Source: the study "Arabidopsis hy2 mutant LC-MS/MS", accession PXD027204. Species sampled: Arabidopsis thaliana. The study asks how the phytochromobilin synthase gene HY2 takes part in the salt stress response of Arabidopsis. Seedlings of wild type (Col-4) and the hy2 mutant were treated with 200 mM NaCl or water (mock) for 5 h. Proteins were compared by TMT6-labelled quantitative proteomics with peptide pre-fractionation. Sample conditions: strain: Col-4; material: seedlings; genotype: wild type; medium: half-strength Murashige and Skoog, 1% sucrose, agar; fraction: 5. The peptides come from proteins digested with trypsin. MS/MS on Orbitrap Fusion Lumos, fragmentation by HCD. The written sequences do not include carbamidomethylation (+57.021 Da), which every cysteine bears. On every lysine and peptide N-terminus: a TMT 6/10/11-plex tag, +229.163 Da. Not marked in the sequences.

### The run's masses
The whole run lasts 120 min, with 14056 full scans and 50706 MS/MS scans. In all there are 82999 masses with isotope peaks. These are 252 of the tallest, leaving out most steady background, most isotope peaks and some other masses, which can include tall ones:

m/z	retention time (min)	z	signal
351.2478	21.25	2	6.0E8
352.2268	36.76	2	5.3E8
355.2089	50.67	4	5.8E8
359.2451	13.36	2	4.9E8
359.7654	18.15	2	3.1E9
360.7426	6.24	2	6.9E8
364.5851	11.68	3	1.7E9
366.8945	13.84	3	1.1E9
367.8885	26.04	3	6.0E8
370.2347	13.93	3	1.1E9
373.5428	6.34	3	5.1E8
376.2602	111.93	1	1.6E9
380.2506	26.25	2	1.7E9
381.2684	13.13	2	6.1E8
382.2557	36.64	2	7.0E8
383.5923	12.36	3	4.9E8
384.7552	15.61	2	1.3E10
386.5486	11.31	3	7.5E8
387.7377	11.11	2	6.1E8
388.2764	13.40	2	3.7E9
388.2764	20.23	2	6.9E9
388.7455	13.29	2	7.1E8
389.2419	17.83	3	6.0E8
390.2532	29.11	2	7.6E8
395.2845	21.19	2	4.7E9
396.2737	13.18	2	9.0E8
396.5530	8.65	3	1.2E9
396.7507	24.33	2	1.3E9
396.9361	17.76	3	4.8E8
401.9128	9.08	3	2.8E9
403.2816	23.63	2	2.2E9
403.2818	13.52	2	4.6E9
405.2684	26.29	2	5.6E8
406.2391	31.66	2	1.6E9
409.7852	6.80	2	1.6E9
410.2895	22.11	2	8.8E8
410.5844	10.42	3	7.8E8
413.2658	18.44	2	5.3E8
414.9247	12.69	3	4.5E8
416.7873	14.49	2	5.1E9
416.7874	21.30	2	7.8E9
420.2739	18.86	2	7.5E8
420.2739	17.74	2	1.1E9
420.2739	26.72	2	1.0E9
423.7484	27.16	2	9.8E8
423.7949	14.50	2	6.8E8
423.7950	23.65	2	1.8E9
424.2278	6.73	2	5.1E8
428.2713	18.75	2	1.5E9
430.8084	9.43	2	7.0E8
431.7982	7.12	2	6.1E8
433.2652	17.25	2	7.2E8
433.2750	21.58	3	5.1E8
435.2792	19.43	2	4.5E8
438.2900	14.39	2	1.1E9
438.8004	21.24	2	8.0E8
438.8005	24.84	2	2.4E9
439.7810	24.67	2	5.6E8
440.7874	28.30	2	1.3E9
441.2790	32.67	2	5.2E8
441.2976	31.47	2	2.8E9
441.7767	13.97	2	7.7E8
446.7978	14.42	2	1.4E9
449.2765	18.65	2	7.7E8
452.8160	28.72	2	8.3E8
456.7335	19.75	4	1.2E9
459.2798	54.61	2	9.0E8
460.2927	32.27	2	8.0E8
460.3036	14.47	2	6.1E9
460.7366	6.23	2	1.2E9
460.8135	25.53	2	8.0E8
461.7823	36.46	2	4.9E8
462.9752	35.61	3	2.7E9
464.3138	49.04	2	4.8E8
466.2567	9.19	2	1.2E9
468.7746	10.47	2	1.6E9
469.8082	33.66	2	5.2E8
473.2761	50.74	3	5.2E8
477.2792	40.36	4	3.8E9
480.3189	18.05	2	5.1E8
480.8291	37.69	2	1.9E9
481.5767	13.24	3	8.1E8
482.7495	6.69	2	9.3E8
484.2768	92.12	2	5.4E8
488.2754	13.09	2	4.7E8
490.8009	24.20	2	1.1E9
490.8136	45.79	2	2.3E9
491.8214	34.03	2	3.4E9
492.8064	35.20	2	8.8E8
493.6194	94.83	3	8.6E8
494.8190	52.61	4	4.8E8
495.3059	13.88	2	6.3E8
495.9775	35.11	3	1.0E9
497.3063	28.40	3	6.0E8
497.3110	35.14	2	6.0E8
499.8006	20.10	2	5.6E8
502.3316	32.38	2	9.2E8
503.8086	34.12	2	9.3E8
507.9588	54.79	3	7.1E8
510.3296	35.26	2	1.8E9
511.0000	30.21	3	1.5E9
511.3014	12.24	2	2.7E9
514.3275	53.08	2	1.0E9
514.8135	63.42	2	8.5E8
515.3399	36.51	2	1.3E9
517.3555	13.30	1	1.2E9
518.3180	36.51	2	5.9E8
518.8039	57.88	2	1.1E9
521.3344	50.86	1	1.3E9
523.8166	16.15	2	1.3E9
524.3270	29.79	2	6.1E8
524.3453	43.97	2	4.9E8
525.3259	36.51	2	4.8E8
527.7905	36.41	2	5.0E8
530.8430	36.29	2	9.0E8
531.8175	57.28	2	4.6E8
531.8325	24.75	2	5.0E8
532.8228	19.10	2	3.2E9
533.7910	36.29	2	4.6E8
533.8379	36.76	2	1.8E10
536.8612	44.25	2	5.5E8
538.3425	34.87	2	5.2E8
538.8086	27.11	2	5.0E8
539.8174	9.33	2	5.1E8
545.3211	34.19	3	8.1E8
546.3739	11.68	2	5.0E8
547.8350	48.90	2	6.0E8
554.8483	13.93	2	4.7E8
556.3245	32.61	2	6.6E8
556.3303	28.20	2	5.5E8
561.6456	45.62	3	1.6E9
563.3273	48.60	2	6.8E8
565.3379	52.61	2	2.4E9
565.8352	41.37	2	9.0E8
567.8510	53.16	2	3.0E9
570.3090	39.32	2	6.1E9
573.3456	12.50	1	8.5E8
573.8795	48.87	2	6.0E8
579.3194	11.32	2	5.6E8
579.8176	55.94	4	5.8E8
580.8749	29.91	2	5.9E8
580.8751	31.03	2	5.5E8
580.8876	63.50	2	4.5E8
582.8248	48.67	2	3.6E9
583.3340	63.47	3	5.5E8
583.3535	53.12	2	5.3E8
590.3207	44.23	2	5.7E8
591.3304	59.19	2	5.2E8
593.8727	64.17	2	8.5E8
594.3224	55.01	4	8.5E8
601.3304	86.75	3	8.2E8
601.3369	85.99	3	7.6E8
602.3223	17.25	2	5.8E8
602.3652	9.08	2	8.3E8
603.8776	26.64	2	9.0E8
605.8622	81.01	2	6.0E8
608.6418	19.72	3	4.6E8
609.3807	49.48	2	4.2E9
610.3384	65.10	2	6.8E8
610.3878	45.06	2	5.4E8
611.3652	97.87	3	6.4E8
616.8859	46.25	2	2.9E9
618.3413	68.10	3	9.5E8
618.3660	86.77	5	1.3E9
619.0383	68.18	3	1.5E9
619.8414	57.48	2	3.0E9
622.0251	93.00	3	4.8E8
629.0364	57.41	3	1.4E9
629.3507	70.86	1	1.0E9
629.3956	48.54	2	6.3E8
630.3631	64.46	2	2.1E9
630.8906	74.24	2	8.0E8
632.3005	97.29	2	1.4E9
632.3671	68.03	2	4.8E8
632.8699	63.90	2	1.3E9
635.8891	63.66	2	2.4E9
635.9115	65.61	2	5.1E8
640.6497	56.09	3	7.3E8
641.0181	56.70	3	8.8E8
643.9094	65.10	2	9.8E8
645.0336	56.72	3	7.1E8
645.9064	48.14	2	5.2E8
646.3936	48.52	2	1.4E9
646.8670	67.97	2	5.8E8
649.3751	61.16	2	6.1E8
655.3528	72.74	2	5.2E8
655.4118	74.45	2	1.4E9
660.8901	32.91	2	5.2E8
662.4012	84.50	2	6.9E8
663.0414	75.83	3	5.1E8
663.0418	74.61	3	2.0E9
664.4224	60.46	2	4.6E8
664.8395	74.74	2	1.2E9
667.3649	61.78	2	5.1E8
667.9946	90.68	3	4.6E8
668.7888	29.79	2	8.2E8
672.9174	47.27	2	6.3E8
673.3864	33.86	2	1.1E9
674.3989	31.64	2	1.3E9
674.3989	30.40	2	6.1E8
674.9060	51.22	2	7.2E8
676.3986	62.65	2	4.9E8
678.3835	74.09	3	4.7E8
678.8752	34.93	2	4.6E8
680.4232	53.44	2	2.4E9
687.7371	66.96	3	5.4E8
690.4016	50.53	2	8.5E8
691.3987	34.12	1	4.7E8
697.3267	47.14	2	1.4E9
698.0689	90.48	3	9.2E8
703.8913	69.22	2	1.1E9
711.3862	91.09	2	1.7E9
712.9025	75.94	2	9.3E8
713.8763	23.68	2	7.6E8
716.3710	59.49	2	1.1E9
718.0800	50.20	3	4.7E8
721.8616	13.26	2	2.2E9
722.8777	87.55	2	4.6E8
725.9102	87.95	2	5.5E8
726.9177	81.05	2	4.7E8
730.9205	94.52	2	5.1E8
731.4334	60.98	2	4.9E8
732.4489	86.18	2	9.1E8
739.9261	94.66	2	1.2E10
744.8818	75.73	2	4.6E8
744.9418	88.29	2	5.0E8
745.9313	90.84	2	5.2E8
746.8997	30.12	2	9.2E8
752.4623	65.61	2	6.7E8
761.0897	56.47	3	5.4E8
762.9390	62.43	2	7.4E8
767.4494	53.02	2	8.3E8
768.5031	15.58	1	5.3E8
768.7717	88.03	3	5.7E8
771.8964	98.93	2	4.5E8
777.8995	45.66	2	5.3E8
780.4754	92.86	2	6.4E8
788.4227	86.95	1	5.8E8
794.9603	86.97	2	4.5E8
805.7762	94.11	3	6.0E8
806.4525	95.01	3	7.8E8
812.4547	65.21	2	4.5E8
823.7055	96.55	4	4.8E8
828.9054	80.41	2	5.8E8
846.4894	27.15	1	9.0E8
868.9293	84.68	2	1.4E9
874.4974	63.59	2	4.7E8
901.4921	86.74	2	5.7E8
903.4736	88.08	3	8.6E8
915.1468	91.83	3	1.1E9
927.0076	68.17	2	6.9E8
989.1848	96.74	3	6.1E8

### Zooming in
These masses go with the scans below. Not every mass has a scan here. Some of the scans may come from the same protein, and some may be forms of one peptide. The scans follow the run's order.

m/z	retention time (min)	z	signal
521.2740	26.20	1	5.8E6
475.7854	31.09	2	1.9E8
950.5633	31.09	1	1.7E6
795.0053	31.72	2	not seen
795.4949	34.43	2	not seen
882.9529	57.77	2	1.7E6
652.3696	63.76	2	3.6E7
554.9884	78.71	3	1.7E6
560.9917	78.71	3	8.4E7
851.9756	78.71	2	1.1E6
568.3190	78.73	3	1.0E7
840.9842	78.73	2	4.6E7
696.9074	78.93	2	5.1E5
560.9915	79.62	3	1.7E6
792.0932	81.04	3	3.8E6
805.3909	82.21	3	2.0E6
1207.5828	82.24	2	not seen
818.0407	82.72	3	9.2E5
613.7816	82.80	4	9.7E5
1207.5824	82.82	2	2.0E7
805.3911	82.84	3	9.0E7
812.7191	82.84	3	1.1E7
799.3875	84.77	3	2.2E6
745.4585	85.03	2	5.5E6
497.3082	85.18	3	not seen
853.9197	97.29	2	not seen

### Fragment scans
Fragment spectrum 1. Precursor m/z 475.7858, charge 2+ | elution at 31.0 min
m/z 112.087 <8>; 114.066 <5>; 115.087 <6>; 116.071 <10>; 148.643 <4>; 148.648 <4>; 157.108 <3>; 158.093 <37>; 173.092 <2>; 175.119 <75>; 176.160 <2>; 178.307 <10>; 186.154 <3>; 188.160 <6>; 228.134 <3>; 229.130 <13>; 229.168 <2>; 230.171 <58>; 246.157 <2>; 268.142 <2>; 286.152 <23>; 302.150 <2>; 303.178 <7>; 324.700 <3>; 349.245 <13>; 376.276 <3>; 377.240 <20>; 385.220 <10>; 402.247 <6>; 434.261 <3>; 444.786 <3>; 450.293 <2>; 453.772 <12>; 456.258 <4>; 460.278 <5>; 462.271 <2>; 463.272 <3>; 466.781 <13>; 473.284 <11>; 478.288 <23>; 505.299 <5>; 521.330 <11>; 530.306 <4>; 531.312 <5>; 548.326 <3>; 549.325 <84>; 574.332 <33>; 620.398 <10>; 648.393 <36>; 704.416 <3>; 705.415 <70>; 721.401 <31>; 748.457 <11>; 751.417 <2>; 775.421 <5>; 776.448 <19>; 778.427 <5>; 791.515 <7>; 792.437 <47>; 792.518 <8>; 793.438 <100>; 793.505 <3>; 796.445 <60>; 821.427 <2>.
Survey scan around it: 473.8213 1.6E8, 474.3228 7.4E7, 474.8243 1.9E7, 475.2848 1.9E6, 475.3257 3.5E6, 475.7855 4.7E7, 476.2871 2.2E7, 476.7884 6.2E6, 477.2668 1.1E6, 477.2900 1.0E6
Likeliest peptide: FTAVGAR (99%)
From: ATP-dependent zinc metalloprotease FTSH 8, chloroplastic (FTSH8, Q8W585)
Annotated peaks: R-17 immonium at 112.087, y1-18 at 157.108, y1-17 at 158.093, internal TA at 173.092, y1 at 175.119, internal AVG at 228.134, y2-17 at 229.130, cleaved tag at 230.171, y2 at 246.157, y3-17 at 286.152, y3 at 303.178, a1 at 349.245, b1 at 377.240, y4-17 at 385.220, y4 at 402.247, a2 at 450.293, y5-17 at 456.258, b2-18 at 460.278, p-18^2+ at 466.781, y5 at 473.284, b2 at 478.288, a3 at 521.330, b3-18 at 531.312, b3 at 549.325, y6 at 574.332, a4 at 620.398, b4 at 648.393, b5 at 705.415, a6 at 748.457, b6 at 776.448

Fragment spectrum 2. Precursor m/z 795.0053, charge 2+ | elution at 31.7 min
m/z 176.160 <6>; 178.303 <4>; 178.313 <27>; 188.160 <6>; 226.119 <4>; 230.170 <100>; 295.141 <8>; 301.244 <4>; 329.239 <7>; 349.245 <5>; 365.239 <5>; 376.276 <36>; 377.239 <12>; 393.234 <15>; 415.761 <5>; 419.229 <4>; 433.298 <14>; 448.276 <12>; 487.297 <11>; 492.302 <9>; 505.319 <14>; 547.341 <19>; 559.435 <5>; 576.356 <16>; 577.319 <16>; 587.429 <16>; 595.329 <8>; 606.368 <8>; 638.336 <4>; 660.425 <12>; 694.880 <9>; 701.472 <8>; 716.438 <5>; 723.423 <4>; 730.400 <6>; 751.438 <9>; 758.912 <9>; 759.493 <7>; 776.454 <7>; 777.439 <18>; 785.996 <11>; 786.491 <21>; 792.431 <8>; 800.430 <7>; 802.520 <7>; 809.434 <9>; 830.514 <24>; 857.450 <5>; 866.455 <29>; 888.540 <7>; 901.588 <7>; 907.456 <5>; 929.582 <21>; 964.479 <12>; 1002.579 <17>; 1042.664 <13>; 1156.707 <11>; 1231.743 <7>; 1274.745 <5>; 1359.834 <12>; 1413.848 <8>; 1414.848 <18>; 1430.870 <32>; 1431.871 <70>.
Likeliest peptide: KNEVINGK (99%)
From: hypothetical protein (AN1_LOCUS6189, A0A654EN28)
Annotated peaks: cleaved tag at 230.170, y1 at 376.276, y2 at 433.298, y3 at 547.341, a1 at 559.435, b1 at 587.429, y4 at 660.425, b2 at 701.472, y5 at 759.493, p-18^2+ at 785.996, p-17^2+ at 786.491, a3 at 802.520, b3 at 830.514, y6 at 888.540, a4 at 901.588, b4 at 929.582, y7 at 1002.579, b5 at 1042.664, b6 at 1156.707

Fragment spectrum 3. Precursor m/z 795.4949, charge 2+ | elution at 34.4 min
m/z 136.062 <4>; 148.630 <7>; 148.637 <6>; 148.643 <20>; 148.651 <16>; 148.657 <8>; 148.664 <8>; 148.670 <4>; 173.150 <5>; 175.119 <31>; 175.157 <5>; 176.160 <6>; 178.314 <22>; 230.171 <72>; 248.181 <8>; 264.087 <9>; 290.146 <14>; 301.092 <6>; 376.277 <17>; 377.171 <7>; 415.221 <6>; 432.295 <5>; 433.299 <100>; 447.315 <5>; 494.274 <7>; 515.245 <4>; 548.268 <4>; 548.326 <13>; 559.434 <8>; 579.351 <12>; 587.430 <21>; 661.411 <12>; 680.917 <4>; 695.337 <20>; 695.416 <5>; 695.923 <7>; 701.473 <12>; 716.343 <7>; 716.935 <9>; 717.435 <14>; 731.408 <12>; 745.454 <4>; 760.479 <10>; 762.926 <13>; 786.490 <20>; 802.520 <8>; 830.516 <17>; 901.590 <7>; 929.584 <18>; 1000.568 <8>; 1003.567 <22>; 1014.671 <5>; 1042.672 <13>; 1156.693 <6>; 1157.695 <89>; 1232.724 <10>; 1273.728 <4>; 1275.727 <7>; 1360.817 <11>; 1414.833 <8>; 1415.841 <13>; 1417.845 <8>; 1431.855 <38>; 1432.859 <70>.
Compared with scan 2, the neutral mass is about 0.98 Da heavier. Recurring here: scan 2's b1, b2, b3, b4, b5, y1 and y2. Moved by the same mass: that scan's b6 to 1157.695, y3 to 548.326, y4 to 661.411, y5 to 760.479, y7 to 1003.567.
Likeliest peptide: KNEVIN[Deamidated]GK (99%)
From: hypothetical protein (AN1_LOCUS6189, A0A654EN28)
Annotated peaks: cleaved tag at 230.171, y1 at 376.277, y2 at 433.299, y3 at 548.326, a1 at 559.434, b6^2+ at 579.351, b1 at 587.430, y4 at 661.411, b2 at 701.473, y5 at 760.479, p-18^2+ at 786.490, a3 at 802.520, b3 at 830.516, a4 at 901.590, b4 at 929.584, y7 at 1003.567, a5 at 1014.671, b5 at 1042.672, b6 at 1157.695

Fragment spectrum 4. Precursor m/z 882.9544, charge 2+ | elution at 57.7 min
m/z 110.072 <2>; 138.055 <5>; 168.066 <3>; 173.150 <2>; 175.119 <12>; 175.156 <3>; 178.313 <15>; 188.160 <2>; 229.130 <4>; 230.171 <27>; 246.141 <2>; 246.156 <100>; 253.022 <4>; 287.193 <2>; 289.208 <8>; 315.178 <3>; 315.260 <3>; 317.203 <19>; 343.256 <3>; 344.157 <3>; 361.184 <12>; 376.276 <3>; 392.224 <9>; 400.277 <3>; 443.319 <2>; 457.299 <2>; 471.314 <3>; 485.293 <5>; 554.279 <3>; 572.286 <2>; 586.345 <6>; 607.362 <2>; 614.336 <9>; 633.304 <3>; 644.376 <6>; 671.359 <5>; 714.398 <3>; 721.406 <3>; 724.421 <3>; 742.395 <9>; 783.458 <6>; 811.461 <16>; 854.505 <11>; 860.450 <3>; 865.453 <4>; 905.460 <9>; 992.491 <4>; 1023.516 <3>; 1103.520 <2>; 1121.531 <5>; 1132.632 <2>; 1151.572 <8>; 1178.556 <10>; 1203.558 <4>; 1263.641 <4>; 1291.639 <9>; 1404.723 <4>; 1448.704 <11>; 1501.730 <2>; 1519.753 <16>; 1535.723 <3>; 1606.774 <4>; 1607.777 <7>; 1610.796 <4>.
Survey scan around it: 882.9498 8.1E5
Likeliest peptide: SPAEGAYSEGLLN[Deamidated]AR (99%)
From: hypothetical protein (AN1_LOCUS6189, A0A654EN28)
Annotated peaks: y1 at 175.119, y2-17 at 229.130, cleaved tag at 230.171, y2 at 246.156, a1 at 289.208, b1 at 317.203, y3-17 at 344.157, y3 at 361.184, a3 at 457.299, b3 at 485.293, a4 at 586.345, b4 at 614.336, y6 at 644.376, b5 at 671.359, a6 at 714.398, b6 at 742.395, y8 at 860.450, b7 at 905.460, b8 at 992.491, y9 at 1023.516, b9-18 at 1103.520, b9 at 1121.531, y11 at 1151.572, b10 at 1178.556, a11 at 1263.641, b11 at 1291.639, b12 at 1404.723, y14 at 1448.704, b13-18 at 1501.730, b13 at 1519.753

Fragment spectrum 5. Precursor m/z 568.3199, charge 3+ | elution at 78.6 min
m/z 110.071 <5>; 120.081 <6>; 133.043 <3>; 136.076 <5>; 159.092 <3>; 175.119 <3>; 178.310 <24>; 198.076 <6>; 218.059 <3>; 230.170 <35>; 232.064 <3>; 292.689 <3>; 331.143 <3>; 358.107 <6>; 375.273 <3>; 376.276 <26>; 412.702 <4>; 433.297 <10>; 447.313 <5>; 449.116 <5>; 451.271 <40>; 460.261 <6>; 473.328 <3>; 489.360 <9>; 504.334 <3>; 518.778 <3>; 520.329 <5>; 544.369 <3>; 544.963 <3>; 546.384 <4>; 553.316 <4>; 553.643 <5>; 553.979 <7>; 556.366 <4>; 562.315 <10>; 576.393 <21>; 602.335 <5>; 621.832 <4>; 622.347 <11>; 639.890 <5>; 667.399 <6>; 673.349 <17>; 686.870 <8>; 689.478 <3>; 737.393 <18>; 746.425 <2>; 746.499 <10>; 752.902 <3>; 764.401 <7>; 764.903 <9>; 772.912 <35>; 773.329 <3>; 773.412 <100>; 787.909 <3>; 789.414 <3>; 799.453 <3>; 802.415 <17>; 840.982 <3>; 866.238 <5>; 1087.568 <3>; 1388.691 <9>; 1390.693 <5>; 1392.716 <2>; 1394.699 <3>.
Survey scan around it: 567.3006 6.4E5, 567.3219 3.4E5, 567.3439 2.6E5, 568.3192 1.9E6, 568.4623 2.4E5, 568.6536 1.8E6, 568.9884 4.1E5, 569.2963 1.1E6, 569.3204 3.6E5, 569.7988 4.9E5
Likeliest peptide: no peptide assigned

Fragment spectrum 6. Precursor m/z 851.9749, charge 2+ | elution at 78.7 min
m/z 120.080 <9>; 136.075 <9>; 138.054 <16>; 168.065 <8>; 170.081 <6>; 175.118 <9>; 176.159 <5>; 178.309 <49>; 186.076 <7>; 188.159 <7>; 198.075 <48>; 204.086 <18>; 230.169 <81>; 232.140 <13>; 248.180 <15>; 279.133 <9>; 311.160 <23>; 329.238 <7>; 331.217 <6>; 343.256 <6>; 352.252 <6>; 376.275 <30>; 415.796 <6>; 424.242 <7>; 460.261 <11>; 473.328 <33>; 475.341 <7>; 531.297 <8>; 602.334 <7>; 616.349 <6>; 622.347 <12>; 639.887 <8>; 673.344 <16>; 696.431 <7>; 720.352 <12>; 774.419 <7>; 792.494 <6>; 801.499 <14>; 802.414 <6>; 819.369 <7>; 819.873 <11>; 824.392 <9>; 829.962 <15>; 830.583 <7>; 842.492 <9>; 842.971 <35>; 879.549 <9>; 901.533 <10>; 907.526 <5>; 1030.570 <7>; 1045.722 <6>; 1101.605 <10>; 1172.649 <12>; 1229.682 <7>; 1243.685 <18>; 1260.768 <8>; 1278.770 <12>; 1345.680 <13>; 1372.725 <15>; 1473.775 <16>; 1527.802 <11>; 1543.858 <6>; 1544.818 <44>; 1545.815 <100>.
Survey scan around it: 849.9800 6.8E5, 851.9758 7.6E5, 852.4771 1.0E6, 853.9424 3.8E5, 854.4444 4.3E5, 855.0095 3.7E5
Likeliest peptide: TEAAAEIVFSGK with a sodium ion in place of a proton (+21.982 Da); the site is not settled (90%)
From: hypothetical protein (AN1_LOCUS6189, A0A654EN28)
Annotated peaks: F immonium at 120.080, cleaved tag at 230.169, b1 at 331.217, y1 at 376.275, b2 at 460.261, b3 at 531.297, b4 at 602.334, y10^2+ at 622.347, b6 at 824.392, p-18^2+ at 842.971, y6 at 879.549, y7 at 1030.570, y8 at 1101.605, y9 at 1172.649, y10 at 1243.685, y11 at 1372.725

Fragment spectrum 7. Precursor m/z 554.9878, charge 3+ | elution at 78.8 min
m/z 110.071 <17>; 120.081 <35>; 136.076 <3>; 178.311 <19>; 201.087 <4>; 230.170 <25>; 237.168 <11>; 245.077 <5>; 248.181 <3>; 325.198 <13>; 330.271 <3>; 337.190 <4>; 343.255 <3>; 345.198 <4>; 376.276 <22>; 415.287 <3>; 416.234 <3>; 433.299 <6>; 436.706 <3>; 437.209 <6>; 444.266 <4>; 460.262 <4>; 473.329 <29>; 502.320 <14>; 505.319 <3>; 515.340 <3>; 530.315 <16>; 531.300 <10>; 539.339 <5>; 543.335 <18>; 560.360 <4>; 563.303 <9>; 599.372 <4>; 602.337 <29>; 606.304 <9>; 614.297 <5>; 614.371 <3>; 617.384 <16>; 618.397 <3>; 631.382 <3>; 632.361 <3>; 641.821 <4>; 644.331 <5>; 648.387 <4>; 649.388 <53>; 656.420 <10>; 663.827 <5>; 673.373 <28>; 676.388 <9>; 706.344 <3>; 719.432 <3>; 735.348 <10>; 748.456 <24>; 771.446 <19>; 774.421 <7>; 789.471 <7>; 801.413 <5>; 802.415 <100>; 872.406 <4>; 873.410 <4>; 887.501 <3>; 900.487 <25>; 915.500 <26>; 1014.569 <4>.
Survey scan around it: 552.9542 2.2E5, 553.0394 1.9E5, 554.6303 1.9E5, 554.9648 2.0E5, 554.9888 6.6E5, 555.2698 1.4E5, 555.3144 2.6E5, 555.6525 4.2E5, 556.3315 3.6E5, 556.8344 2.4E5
Against scan 6, this peptide measures about 39.99 Da lighter. The peaks in common include that scan's b2, b3, b4 and y1.
Likeliest peptide: TEAAAEIVFS[Dehydrated]GK (90%)
From: hypothetical protein (AN1_LOCUS6189, A0A654EN28)
Annotated peaks: F immonium at 120.081, internal EA at 201.087, cleaved tag at 230.170, y4^2+ at 325.198, y1 at 376.276, y2-18 at 415.287, y2 at 433.299, b2 at 460.262, y3 at 502.320, b3 at 531.300, b4 at 602.337, y4-18 at 631.382, y4-17 at 632.361, y4 at 649.388, b5 at 673.373, y5 at 748.456, a6 at 774.421, b6 at 802.415, a7 at 887.501, b7 at 915.500, b8 at 1014.569

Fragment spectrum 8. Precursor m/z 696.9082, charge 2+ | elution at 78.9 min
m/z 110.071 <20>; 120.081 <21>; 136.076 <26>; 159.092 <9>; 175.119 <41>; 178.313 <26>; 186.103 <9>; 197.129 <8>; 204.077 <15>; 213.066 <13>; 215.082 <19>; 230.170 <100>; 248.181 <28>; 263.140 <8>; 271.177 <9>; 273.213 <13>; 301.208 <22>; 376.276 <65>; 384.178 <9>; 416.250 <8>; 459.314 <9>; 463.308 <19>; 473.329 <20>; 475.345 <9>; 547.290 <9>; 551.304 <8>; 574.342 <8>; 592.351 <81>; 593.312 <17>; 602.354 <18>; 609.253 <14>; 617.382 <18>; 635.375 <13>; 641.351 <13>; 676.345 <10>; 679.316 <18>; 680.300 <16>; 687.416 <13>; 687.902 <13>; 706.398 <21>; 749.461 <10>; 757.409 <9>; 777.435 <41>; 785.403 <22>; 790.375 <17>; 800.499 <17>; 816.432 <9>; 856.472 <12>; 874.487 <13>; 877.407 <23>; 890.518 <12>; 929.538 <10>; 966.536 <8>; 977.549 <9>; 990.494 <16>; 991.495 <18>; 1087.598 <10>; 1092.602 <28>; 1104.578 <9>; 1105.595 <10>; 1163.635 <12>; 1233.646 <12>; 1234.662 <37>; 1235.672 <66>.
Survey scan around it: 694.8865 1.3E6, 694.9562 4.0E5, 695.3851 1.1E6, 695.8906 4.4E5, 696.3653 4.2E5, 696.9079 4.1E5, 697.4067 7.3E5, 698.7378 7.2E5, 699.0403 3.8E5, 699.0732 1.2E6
Likeliest peptide: AYEIALSQIR (99%)
From: ATP-dependent zinc metalloprotease FTSH 8, chloroplastic (FTSH8, Q8W585)
Annotated peaks: Y immonium at 136.076, y1 at 175.119, cleaved tag at 230.170, y2-17 at 271.177, a1 at 273.213, b1 at 301.208, b3 at 593.312, y6 at 687.416, p-18^2+ at 687.902, b4 at 706.398, b5 at 777.435, y7 at 800.499, b6 at 890.518, y8 at 929.538, b7 at 977.549, b8-18 at 1087.598, y9 at 1092.602

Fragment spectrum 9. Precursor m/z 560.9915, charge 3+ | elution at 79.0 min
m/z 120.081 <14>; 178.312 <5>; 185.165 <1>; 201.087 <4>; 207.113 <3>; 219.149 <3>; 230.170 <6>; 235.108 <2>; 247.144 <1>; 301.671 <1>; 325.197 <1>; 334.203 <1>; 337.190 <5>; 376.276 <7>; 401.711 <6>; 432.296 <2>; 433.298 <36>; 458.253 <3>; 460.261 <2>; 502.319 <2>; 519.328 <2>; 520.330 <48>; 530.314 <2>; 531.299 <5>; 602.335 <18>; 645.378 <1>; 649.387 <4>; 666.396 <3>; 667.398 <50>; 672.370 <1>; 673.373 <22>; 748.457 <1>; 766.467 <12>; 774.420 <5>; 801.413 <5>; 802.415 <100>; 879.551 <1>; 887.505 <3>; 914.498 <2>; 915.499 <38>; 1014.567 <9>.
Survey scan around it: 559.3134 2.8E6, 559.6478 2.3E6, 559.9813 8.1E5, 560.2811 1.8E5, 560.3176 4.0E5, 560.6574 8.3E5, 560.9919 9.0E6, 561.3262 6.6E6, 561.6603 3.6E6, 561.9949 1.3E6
Compared with scan 7, the neutral mass is about 18.01 Da heavier. Recurring here: that scan's b3, b4, b5, b6, b7, b8, y1 and y2. Moved by the same mass, divided by the ion's charge: that scan's y3 to 520.330, y4 to 667.398, y4^2+ to 334.203, y5 to 766.467.
Likeliest peptide: TEAAAEIVFSGK (99%)
From: hypothetical protein (AN1_LOCUS6189, A0A654EN28)
Annotated peaks: F immonium at 120.081, internal EA at 201.087, internal FS-28 at 207.113, internal VF-28 at 219.149, cleaved tag at 230.170, internal FS at 235.108, internal VF at 247.144, y4-18^2+ at 325.197, y4^2+ at 334.203, y1 at 376.276, y2 at 433.298, b2 at 460.261, y3-18 at 502.319, y3 at 520.330, b3 at 531.299, b4 at 602.335, a5 at 645.378, y4-18 at 649.387, y4 at 667.398, b5 at 673.373, y5-18 at 748.457, y5 at 766.467, a6 at 774.420, b6 at 802.415, y6 at 879.551, a7 at 887.505, b7 at 915.499, b8 at 1014.567

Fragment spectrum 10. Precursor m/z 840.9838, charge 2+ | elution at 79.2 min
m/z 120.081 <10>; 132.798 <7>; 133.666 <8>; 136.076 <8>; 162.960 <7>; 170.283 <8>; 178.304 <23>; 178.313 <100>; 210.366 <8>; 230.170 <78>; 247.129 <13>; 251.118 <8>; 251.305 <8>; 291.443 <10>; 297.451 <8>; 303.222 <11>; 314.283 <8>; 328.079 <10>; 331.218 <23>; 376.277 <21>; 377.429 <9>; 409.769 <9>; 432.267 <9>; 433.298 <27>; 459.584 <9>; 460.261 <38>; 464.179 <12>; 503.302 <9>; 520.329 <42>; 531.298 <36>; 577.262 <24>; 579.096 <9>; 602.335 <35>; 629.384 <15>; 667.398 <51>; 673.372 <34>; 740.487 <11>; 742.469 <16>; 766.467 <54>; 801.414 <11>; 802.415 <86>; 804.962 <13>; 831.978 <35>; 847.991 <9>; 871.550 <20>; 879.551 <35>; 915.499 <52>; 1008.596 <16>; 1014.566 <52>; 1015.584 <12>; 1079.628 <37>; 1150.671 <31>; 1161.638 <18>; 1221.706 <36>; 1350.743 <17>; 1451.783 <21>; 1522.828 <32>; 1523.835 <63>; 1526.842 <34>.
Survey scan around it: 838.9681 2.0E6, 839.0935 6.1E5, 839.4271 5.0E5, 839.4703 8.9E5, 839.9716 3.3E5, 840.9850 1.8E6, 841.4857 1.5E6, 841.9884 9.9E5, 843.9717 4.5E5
Same neutral mass as scan 9, at another charge and at about the same time. Recurring here: scan 9's b7, b8, y1, y2, y3, y4, y5 and y6.
Likeliest peptide: TEAAAEIVFSGK (99%)
From: hypothetical protein (AN1_LOCUS6189, A0A654EN28)
Annotated peaks: F immonium at 120.081, cleaved tag at 230.170, a1 at 303.222, b1 at 331.218, y1 at 376.277, a2 at 432.267, y2 at 433.298, b2 at 460.261, a3 at 503.302, y3 at 520.329, b3 at 531.298, b4 at 602.335, y4 at 667.398, b5 at 673.372, y5 at 766.467, b6 at 802.415, p-18^2+ at 831.978, y6 at 879.551, b7 at 915.499, y7 at 1008.596, b8 at 1014.566, y8 at 1079.628, y9 at 1150.671, b9 at 1161.638, y10 at 1221.706, y11 at 1350.743

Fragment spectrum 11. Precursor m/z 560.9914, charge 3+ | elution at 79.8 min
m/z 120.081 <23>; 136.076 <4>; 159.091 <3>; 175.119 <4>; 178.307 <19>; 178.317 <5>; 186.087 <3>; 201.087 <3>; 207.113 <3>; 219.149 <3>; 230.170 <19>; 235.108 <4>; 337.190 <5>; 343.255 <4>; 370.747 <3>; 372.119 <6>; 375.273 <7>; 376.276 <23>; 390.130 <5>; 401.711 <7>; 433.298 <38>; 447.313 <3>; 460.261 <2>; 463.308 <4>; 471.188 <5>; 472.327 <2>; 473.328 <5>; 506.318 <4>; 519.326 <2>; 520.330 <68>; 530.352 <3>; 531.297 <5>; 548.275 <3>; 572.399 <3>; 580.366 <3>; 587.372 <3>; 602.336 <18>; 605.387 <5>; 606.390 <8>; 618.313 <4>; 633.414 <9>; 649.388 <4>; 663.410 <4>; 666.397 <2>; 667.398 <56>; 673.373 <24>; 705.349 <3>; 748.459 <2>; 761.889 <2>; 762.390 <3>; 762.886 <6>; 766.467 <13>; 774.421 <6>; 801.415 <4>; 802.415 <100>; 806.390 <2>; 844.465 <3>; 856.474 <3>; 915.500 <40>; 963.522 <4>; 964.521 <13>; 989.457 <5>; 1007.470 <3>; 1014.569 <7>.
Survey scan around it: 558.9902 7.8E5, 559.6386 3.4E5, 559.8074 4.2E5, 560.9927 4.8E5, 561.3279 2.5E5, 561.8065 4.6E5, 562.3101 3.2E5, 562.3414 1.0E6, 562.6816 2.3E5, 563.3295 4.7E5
The same precursor as scan 9. Recurring here: that scan's b6, b7, b8, y1, y2, y3, y4 and y5.
Likeliest peptide: TEAAAEIVFSGK (99%)
From: hypothetical protein (AN1_LOCUS6189, A0A654EN28)
Annotated peaks: F immonium at 120.081, internal EA at 201.087, internal FS-28 at 207.113, cleaved tag at 230.170, internal FS at 235.108, y1 at 376.276, y2 at 433.298, b2 at 460.261, y3 at 520.330, b3 at 531.297, b4 at 602.336, y4-18 at 649.388, y4 at 667.398, b5 at 673.373, y5-18 at 748.459, y5 at 766.467, a6 at 774.421, b6 at 802.415, b7 at 915.500, b8 at 1014.569

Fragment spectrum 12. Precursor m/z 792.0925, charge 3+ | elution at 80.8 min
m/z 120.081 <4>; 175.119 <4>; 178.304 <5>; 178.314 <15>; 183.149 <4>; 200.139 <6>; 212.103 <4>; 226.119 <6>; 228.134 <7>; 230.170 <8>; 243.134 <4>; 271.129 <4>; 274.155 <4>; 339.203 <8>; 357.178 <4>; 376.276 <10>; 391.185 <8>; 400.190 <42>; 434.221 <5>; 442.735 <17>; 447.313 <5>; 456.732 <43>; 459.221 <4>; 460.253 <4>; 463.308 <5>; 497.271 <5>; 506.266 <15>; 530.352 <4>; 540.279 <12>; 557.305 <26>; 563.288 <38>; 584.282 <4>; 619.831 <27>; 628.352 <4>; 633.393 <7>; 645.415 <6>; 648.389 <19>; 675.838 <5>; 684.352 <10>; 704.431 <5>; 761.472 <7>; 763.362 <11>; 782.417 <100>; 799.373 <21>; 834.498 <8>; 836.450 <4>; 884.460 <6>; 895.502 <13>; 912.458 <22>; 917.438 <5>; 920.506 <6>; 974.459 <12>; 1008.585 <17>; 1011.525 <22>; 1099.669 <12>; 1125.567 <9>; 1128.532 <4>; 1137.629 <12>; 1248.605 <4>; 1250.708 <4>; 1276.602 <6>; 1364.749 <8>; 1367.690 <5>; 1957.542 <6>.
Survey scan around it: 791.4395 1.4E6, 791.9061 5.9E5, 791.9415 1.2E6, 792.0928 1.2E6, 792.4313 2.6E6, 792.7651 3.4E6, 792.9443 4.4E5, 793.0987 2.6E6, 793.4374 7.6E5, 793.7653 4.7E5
Likeliest peptide: SSGGMGGPGGPGFPLQIGQSK (90%)
From: ATP-dependent zinc metalloprotease FTSH 8, chloroplastic (FTSH8, Q8W585)
Annotated peaks: F immonium at 120.081, cleaved tag at 230.170, y1 at 376.276, y2 at 463.308, y4 at 648.389, y5 at 761.472, b7 at 763.362, b9 at 917.438, b10 at 974.459, y8 at 1099.669, b12 at 1128.532
Further peaks fit a co-eluting peptide: HGCTNIVNLELLPQPPSTR/3 at m/z 792.43, with y1 at 175.119, y4 at 460.253, y5 at 557.305, b3 at 584.282, y7 at 782.417, b5 at 799.373, y8 at 895.502, b6 at 912.458, y9 at 1008.585, b7 at 1011.525, b8 at 1125.567, y10 at 1137.629, y11 at 1250.708, y12 at 1364.749, b10 at 1367.690

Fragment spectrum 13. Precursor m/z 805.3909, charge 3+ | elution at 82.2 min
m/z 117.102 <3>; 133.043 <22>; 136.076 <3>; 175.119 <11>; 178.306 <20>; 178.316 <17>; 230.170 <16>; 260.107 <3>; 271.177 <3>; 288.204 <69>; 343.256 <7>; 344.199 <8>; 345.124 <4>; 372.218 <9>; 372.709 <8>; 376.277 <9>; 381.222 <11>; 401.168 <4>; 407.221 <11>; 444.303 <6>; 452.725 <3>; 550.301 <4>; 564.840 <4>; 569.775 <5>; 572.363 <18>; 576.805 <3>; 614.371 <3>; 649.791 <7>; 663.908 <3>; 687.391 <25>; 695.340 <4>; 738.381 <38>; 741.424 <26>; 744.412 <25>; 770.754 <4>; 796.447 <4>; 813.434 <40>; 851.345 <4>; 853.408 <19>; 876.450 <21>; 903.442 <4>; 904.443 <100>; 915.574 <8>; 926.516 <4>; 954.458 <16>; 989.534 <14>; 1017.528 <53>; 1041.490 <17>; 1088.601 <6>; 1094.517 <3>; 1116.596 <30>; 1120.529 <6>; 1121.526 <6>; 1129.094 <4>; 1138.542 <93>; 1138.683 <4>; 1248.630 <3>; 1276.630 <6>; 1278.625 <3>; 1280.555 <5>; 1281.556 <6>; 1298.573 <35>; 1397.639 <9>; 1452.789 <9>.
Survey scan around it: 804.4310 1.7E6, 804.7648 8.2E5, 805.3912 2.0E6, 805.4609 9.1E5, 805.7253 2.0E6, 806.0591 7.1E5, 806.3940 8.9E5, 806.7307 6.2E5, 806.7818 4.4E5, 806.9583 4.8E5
Likeliest peptide: LTQDGCIVCPSTDSTFDLR (99%)
From: hypothetical protein (AN1_LOCUS6189, A0A654EN28)
Annotated peaks: C(cam) immonium at 133.043, y1 at 175.119, cleaved tag at 230.170, internal VC at 260.107, y2-17 at 271.177, y2 at 288.204, b1 at 343.256, internal CPS at 345.124, internal PSTD at 401.168, b2 at 444.303, y4 at 550.301, y10^2+ at 569.775, b3 at 572.363, y11^2+ at 649.791, b4 at 687.391, y6 at 738.381, b5 at 744.412, y7 at 853.408, a6 at 876.450, b6 at 904.443, y8 at 954.458, a7 at 989.534, b7 at 1017.528, y9 at 1041.490, a8 at 1088.601, b8 at 1116.596, y10-18 at 1120.529, y10-18 13C at 1121.526, y10 at 1138.542, a9 at 1248.630, b9 at 1276.630, y11-18 at 1280.555, y11-17 at 1281.556, y11 at 1298.573, y12 at 1397.639

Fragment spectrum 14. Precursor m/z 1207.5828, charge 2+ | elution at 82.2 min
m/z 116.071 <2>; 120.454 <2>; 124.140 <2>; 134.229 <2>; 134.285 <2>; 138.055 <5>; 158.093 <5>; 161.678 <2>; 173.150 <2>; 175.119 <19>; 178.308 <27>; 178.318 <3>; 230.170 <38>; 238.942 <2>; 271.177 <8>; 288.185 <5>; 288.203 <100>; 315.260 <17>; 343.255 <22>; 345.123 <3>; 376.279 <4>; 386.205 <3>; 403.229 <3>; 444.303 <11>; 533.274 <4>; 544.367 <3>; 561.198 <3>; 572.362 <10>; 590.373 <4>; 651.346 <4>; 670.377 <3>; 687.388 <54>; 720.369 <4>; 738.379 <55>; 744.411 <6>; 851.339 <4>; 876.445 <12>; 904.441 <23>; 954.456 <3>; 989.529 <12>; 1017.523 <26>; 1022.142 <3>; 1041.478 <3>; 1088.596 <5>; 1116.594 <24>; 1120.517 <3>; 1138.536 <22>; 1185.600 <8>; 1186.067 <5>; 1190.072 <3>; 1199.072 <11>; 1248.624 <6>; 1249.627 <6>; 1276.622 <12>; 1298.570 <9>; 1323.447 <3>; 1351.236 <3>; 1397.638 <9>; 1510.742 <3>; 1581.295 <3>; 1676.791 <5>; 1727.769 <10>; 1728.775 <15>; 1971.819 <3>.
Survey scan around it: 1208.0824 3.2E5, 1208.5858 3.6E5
Same neutral mass as scan 13, at another charge and at about the same time. The peaks in common include scan 13's y1, y2, y6, y8, y9, y10, y11 and y12.
Likeliest peptide: LTQDGCIVCPSTDSTFDLR (99%)
From: hypothetical protein (AN1_LOCUS6189, A0A654EN28)
Annotated peaks: y1-17 at 158.093, y1 at 175.119, cleaved tag at 230.170, y2-17 at 271.177, y2 at 288.203, a1 at 315.260, b1 at 343.255, internal CPS at 345.123, y3-17 at 386.205, y3 at 403.229, b2 at 444.303, y4-17 at 533.274, a3 at 544.367, b3 at 572.362, y5 at 651.346, b4 at 687.388, y6-18 at 720.369, y6 at 738.379, b5 at 744.411, a6 at 876.445, b6 at 904.441, y8 at 954.456, a7 at 989.529, b7 at 1017.523, y9 at 1041.478, a8 at 1088.596, b8 at 1116.594, y10 at 1138.536, p-17^2+ at 1199.072, a9 at 1248.624, a9 13C at 1249.627, b9 at 1276.622, y11 at 1298.570, y12 at 1397.638, b13 at 1676.791, y15 at 1727.769, y15 13C at 1728.775

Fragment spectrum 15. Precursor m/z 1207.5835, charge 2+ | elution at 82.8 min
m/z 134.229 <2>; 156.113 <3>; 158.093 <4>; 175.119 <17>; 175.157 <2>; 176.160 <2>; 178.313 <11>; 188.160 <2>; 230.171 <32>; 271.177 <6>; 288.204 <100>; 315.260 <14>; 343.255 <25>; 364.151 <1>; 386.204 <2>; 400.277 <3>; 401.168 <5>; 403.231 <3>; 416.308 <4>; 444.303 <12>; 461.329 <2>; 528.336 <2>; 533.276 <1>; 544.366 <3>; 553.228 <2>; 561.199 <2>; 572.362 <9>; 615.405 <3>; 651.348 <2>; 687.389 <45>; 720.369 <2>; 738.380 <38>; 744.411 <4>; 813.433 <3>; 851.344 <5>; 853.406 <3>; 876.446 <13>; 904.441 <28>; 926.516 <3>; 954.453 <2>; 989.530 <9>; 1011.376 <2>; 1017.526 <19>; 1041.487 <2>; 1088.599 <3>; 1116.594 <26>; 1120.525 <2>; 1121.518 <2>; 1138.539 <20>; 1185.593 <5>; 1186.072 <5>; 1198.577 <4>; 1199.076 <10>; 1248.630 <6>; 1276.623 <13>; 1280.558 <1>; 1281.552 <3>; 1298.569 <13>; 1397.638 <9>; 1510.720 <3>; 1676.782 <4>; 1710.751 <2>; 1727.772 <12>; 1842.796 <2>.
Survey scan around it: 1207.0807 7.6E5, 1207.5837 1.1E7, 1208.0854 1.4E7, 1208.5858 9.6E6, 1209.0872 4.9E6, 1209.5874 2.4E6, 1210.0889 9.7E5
The same precursor as scan 14. The peaks in common include that scan's y5, y6, y8, y9, y10, y11, y12 and y15.
Likeliest peptide: LTQDGCIVCPSTDSTFDLR (99%)
From: hypothetical protein (AN1_LOCUS6189, A0A654EN28)
Annotated peaks: y1-17 at 158.093, y1 at 175.119, cleaved tag at 230.171, y2-17 at 271.177, y2 at 288.204, a1 at 315.260, b1 at 343.255, internal TFD at 364.151, y3-17 at 386.204, internal PSTD at 401.168, y3 at 403.231, a2 at 416.308, b2 at 444.303, y4-17 at 533.276, a3 at 544.366, b3 at 572.362, y5 at 651.348, b4 at 687.389, y6-18 at 720.369, y6 at 738.380, b5 at 744.411, y7 at 853.406, a6 at 876.446, b6 at 904.441, y8 at 954.453, a7 at 989.530, b7 at 1017.526, y9 at 1041.487, a8 at 1088.599, b8 at 1116.594, y10-18 at 1120.525, y10-17 at 1121.518, y10 at 1138.539, p-18^2+ at 1198.577, p-17^2+ at 1199.076, a9 at 1248.630, b9 at 1276.623, y11-18 at 1280.558, y11-17 at 1281.552, y11 at 1298.569, y12 at 1397.638, y13 at 1510.720, b13 at 1676.782, y15-17 at 1710.751, y15 at 1727.772, y16 at 1842.796

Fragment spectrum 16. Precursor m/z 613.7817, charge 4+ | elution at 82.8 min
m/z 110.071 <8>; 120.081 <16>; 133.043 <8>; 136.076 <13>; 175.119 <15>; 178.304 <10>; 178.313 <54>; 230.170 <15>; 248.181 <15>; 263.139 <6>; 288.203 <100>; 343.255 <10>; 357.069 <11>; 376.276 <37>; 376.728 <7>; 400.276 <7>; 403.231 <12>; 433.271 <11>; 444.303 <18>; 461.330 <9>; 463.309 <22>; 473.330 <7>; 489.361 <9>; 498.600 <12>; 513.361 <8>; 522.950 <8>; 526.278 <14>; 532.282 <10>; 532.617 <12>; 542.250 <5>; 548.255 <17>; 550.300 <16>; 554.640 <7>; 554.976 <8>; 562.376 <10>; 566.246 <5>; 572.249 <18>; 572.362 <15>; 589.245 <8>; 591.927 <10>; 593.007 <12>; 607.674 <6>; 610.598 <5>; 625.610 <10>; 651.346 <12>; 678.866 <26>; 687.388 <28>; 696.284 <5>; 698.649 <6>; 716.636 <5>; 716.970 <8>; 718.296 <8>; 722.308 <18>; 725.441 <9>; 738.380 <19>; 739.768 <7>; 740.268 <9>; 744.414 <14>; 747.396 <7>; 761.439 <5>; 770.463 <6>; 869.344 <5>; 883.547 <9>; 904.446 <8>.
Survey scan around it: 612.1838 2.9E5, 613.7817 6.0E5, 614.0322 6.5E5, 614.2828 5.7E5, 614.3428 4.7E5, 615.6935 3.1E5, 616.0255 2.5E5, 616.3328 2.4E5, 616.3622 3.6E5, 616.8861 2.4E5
Against scan 15, the neutral mass is about 37.95 Da heavier. The peaks in common include that scan's b4, b5, b6, y1, y2, y3, y5 and y6.
Likeliest peptide: LTQDGCIVCPSTDSTFDLR and a calcium ion in place of two protons (+37.947 Da), position not fixed by the fragments (90%)
From: hypothetical protein (AN1_LOCUS6189, A0A654EN28)
Annotated peaks: F immonium at 120.081, C(cam) immonium at 133.043, y1 at 175.119, cleaved tag at 230.170, y2 at 288.203, b1 at 343.255, y3 at 403.231, b2 at 444.303, y4 at 550.300, b3 at 572.362, y5 at 651.346, b4 at 687.388, y12^2+ at 718.296, y6 at 738.380, b5 at 744.414, b6 at 904.446

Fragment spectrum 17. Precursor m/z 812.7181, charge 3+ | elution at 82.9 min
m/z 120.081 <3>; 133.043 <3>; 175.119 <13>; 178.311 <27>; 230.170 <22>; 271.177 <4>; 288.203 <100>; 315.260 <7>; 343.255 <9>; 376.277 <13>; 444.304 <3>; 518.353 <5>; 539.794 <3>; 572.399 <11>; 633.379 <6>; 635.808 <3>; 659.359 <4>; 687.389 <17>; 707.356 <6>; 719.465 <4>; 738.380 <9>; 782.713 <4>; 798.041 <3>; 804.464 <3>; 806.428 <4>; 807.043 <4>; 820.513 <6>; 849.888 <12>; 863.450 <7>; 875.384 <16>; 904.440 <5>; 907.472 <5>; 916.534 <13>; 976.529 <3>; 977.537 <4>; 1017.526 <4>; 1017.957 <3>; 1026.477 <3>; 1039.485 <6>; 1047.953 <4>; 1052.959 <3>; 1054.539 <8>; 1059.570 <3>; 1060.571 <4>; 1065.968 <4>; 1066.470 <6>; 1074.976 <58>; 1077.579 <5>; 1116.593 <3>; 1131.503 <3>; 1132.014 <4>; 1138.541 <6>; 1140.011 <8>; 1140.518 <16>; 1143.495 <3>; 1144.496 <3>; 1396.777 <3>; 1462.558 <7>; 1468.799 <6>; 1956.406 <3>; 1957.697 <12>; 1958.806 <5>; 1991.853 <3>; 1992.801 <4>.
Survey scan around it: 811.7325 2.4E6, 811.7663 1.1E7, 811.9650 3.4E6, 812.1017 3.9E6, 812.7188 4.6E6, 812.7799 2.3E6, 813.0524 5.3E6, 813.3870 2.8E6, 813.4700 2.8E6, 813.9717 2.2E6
Compared with scan 15, this peptide measures about 21.98 Da heavier. Shared peaks include scan 15's b2, b4, b6, b7, b8, y1, y2 and y6. Moved by the same mass: that scan's y7 to 875.384.
Likeliest peptide: LTQDGCIVCPSTDSTFDLR + a sodium ion in place of a proton (+21.982 Da) (site open) (90%)
From: hypothetical protein (AN1_LOCUS6189, A0A654EN28)
Annotated peaks: F immonium at 120.081, C(cam) immonium at 133.043, y1 at 175.119, cleaved tag at 230.170, y2-17 at 271.177, y2 at 288.203, a1 at 315.260, b1 at 343.255, b2 at 444.304, b4 at 687.389, y6 at 738.380, p-17^3+ at 807.043, y7 at 875.384, b6 at 904.440, b7 at 1017.526, b8 at 1116.593, y10-17 at 1143.495, y10-17 13C at 1144.496

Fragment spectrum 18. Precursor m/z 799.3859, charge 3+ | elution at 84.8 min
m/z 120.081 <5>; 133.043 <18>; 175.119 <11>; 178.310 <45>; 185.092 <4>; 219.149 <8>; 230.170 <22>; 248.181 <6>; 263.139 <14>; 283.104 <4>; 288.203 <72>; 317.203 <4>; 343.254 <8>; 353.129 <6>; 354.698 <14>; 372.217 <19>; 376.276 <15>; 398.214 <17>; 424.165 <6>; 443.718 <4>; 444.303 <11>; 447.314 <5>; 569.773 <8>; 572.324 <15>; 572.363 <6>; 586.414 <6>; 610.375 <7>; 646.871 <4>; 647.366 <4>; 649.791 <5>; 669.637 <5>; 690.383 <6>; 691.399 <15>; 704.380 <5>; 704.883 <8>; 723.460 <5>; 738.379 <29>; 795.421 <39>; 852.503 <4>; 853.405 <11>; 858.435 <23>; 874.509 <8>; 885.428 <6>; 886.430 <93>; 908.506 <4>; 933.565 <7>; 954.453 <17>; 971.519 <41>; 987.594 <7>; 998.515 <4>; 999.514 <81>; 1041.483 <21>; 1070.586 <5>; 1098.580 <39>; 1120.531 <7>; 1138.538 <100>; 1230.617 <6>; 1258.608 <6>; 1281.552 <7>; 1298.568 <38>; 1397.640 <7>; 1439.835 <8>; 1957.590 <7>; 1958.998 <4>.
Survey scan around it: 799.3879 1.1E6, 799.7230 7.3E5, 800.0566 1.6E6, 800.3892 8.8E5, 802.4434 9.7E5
Compared with scan 13, this peptide measures about 18.01 Da lighter. The peaks in common include that scan's y7, y8, y9, y10, y10^2+, y11, y11^2+ and y12. Moved by the same mass: that scan's b6 to 886.430, b7 to 999.514, b8 to 1098.580, b9 to 1258.608.
Likeliest peptide: LTQD[Dehydrated]GCIVCPSTDSTFDLR (85%)
From: hypothetical protein (AN1_LOCUS6189, A0A654EN28)
Annotated peaks: F immonium at 120.081, C(cam) immonium at 133.043, y1 at 175.119, internal PS at 185.092, cleaved tag at 230.170, internal QD[Dehydrated]G at 283.104, y2 at 288.203, b1 at 343.254, b2 at 444.303, y10^2+ at 569.773, b3 at 572.363, y11^2+ at 649.791, y6 at 738.379, y7 at 853.405, a6 at 858.435, b6 at 886.430, y8 at 954.453, a7 at 971.519, b7 at 999.514, y9 at 1041.483, a8 at 1070.586, b8 at 1098.580, y10-18 at 1120.531, y10 at 1138.538, a9 at 1230.617, b9 at 1258.608, y11-17 at 1281.552, y11 at 1298.568, y12 at 1397.640

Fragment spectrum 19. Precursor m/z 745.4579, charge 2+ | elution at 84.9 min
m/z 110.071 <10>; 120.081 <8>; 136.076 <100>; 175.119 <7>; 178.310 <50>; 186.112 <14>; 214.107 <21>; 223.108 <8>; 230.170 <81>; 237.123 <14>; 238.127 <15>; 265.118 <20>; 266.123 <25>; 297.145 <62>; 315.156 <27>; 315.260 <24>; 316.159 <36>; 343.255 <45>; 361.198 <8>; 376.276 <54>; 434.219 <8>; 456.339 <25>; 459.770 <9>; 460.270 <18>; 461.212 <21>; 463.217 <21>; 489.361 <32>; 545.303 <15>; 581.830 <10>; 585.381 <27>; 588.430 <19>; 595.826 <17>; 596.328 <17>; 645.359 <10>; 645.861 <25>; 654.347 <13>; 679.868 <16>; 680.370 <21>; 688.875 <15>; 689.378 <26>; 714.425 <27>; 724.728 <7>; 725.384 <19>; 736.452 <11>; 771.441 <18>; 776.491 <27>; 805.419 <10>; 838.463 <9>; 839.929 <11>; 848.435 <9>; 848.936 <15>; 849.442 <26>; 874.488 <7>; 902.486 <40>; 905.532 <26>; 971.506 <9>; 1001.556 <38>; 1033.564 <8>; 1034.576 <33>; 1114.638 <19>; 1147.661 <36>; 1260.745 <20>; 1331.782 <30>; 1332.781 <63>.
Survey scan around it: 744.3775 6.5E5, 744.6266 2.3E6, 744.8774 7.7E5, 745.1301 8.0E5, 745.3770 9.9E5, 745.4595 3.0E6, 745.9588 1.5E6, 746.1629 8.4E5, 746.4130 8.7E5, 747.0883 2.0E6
Likeliest peptide: LIEEGMVLK (99%)
From: Maf-like protein (AXX17_At5g40670, A0A178UED0)
Annotated peaks: cleaved tag at 230.170, a1 at 315.260, b1 at 343.255, y1 at 376.276, b2 at 456.339, y2 at 489.361, b3 at 585.381, y3 at 588.430, b4 at 714.425, p-18^2+ at 736.452, b5 at 771.441, y5 at 776.491, a6 at 874.488, b6 at 902.486, y6 at 905.532, b7 at 1001.556, y7 at 1034.576, b8 at 1114.638, y8 at 1147.661

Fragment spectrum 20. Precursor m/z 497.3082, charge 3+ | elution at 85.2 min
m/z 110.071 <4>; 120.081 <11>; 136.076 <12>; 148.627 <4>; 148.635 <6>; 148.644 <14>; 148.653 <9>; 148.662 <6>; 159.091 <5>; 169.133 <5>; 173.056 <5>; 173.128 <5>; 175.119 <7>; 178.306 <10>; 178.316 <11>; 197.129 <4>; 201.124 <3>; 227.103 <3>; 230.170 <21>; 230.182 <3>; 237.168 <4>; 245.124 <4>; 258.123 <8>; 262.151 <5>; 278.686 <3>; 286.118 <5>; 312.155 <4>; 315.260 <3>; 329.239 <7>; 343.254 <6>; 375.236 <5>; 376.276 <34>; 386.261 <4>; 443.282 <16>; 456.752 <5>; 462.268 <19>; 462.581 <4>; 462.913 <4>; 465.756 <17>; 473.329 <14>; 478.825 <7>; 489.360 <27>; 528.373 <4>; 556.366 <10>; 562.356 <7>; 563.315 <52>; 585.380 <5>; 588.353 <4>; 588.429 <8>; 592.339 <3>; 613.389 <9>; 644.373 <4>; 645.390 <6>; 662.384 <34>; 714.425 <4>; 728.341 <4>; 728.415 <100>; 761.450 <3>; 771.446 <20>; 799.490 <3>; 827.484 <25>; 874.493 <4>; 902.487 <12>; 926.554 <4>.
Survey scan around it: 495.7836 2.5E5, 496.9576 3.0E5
Same neutral mass as scan 19, in a different charge state and at about the same time. Shared peaks include that scan's b1, b3, b4, b5, b6, y1, y2 and y3.
Likeliest peptide: LIEEGMVLK (99%)
From: Maf-like protein (AXX17_At5g40670, A0A178UED0)
Annotated peaks: cleaved tag at 230.170, a1 at 315.260, b1 at 343.254, y1 at 376.276, y2 at 489.360, b3 at 585.380, y3 at 588.429, b4 at 714.425, b5 at 771.446, a6 at 874.493, b6 at 902.487
Further peaks fit a co-eluting peptide: VGGLGDVVTSLSR/3 at m/z 496.96, with y1 at 175.119, y2 at 262.151, y3 at 375.236, b2 at 386.261, b3 at 443.282, y4 at 462.268, b4 at 556.366, y5 at 563.315, b5 at 613.389, y6 at 662.384, b6 at 728.415, y7 at 761.450, b7 at 827.484, b8 at 926.554

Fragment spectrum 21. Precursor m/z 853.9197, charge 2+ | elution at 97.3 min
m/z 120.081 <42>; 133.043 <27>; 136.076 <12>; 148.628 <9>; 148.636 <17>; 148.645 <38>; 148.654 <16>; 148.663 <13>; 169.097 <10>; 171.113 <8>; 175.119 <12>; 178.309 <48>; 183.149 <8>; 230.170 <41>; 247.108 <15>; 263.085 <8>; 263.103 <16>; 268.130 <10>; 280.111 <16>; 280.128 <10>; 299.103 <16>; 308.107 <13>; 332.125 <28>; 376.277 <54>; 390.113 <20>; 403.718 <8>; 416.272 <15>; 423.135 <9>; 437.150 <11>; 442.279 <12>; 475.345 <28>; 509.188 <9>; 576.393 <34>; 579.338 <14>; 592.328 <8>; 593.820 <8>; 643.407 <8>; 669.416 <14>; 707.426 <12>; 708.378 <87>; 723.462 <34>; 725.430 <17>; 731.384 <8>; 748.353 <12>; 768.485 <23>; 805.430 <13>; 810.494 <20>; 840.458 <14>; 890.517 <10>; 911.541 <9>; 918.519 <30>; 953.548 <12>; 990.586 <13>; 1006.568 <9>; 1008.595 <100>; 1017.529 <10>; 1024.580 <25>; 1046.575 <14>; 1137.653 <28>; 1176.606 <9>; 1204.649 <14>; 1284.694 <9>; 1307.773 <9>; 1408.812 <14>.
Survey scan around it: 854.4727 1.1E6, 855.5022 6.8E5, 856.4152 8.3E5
Likeliest peptide: none found

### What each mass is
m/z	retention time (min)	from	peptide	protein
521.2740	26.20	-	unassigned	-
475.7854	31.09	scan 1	FTAVGAR	FTSH8
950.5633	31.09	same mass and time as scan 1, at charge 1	FTAVGAR	FTSH8
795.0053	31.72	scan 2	KNEVINGK	hypothetical protein (A0A654EN28)
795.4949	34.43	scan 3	KNEVIN[Deamidated]GK	hypothetical protein (A0A654EN28)
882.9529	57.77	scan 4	SPAEGAYSEGLLN[Deamidated]AR	hypothetical protein (A0A654EN28)
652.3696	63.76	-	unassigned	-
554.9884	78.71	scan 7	TEAAAEIVFS[Dehydrated]GK	hypothetical protein (A0A654EN28)
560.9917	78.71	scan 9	TEAAAEIVFSGK	hypothetical protein (A0A654EN28)
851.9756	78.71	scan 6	TEAAAEIVFSGK + a sodium ion in place of a proton (+21.982 Da) (site open)	hypothetical protein (A0A654EN28)
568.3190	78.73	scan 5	unassigned	-
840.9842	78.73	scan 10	TEAAAEIVFSGK	hypothetical protein (A0A654EN28)
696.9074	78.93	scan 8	AYEIALSQIR	FTSH8
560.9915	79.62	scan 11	TEAAAEIVFSGK	hypothetical protein (A0A654EN28)
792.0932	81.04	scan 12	SSGGMGGPGGPGFPLQIGQSK	FTSH8
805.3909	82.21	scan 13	LTQDGCIVCPSTDSTFDLR	hypothetical protein (A0A654EN28)
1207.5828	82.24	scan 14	LTQDGCIVCPSTDSTFDLR	hypothetical protein (A0A654EN28)
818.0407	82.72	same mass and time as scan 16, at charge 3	LTQDGCIVCPSTDSTFDLR, carrying a calcium ion in place of two protons (+37.947 Da) at an undetermined site	hypothetical protein (A0A654EN28)
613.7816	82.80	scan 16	LTQDGCIVCPSTDSTFDLR, carrying a calcium ion in place of two protons (+37.947 Da) at an undetermined site	hypothetical protein (A0A654EN28)
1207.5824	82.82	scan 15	LTQDGCIVCPSTDSTFDLR	hypothetical protein (A0A654EN28)
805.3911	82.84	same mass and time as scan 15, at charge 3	LTQDGCIVCPSTDSTFDLR	hypothetical protein (A0A654EN28)
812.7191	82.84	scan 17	LTQDGCIVCPSTDSTFDLR + a sodium ion in place of a proton (+21.982 Da) (site open)	hypothetical protein (A0A654EN28)
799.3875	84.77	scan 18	LTQD[Dehydrated]GCIVCPSTDSTFDLR	hypothetical protein (A0A654EN28)
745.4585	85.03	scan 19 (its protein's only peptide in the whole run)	LIEEGMVLK	Maf-like protein (A0A178UED0) (rests on one peptide)
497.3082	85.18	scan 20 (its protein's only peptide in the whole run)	LIEEGMVLK	Maf-like protein (A0A178UED0) (rests on one peptide)
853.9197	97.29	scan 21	unassigned	-

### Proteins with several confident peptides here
- Scans 1, 8 and 12: 3 peptides of ATP-dependent zinc metalloprotease FTSH 8, chloroplastic (FTSH8, Q8W585). These scans cover residues 186-206, 245-251 and 622-631 of its 685 residues.
- Scans 2, 3, 4, 6, 7, 9, 10, 11, 13, 14, 15, 16, 17 and 18: 4 peptides of hypothetical protein (AN1_LOCUS6189, A0A654EN28). These scans cover residues 121-154, 200-211 and 242-249 of its 287 residues.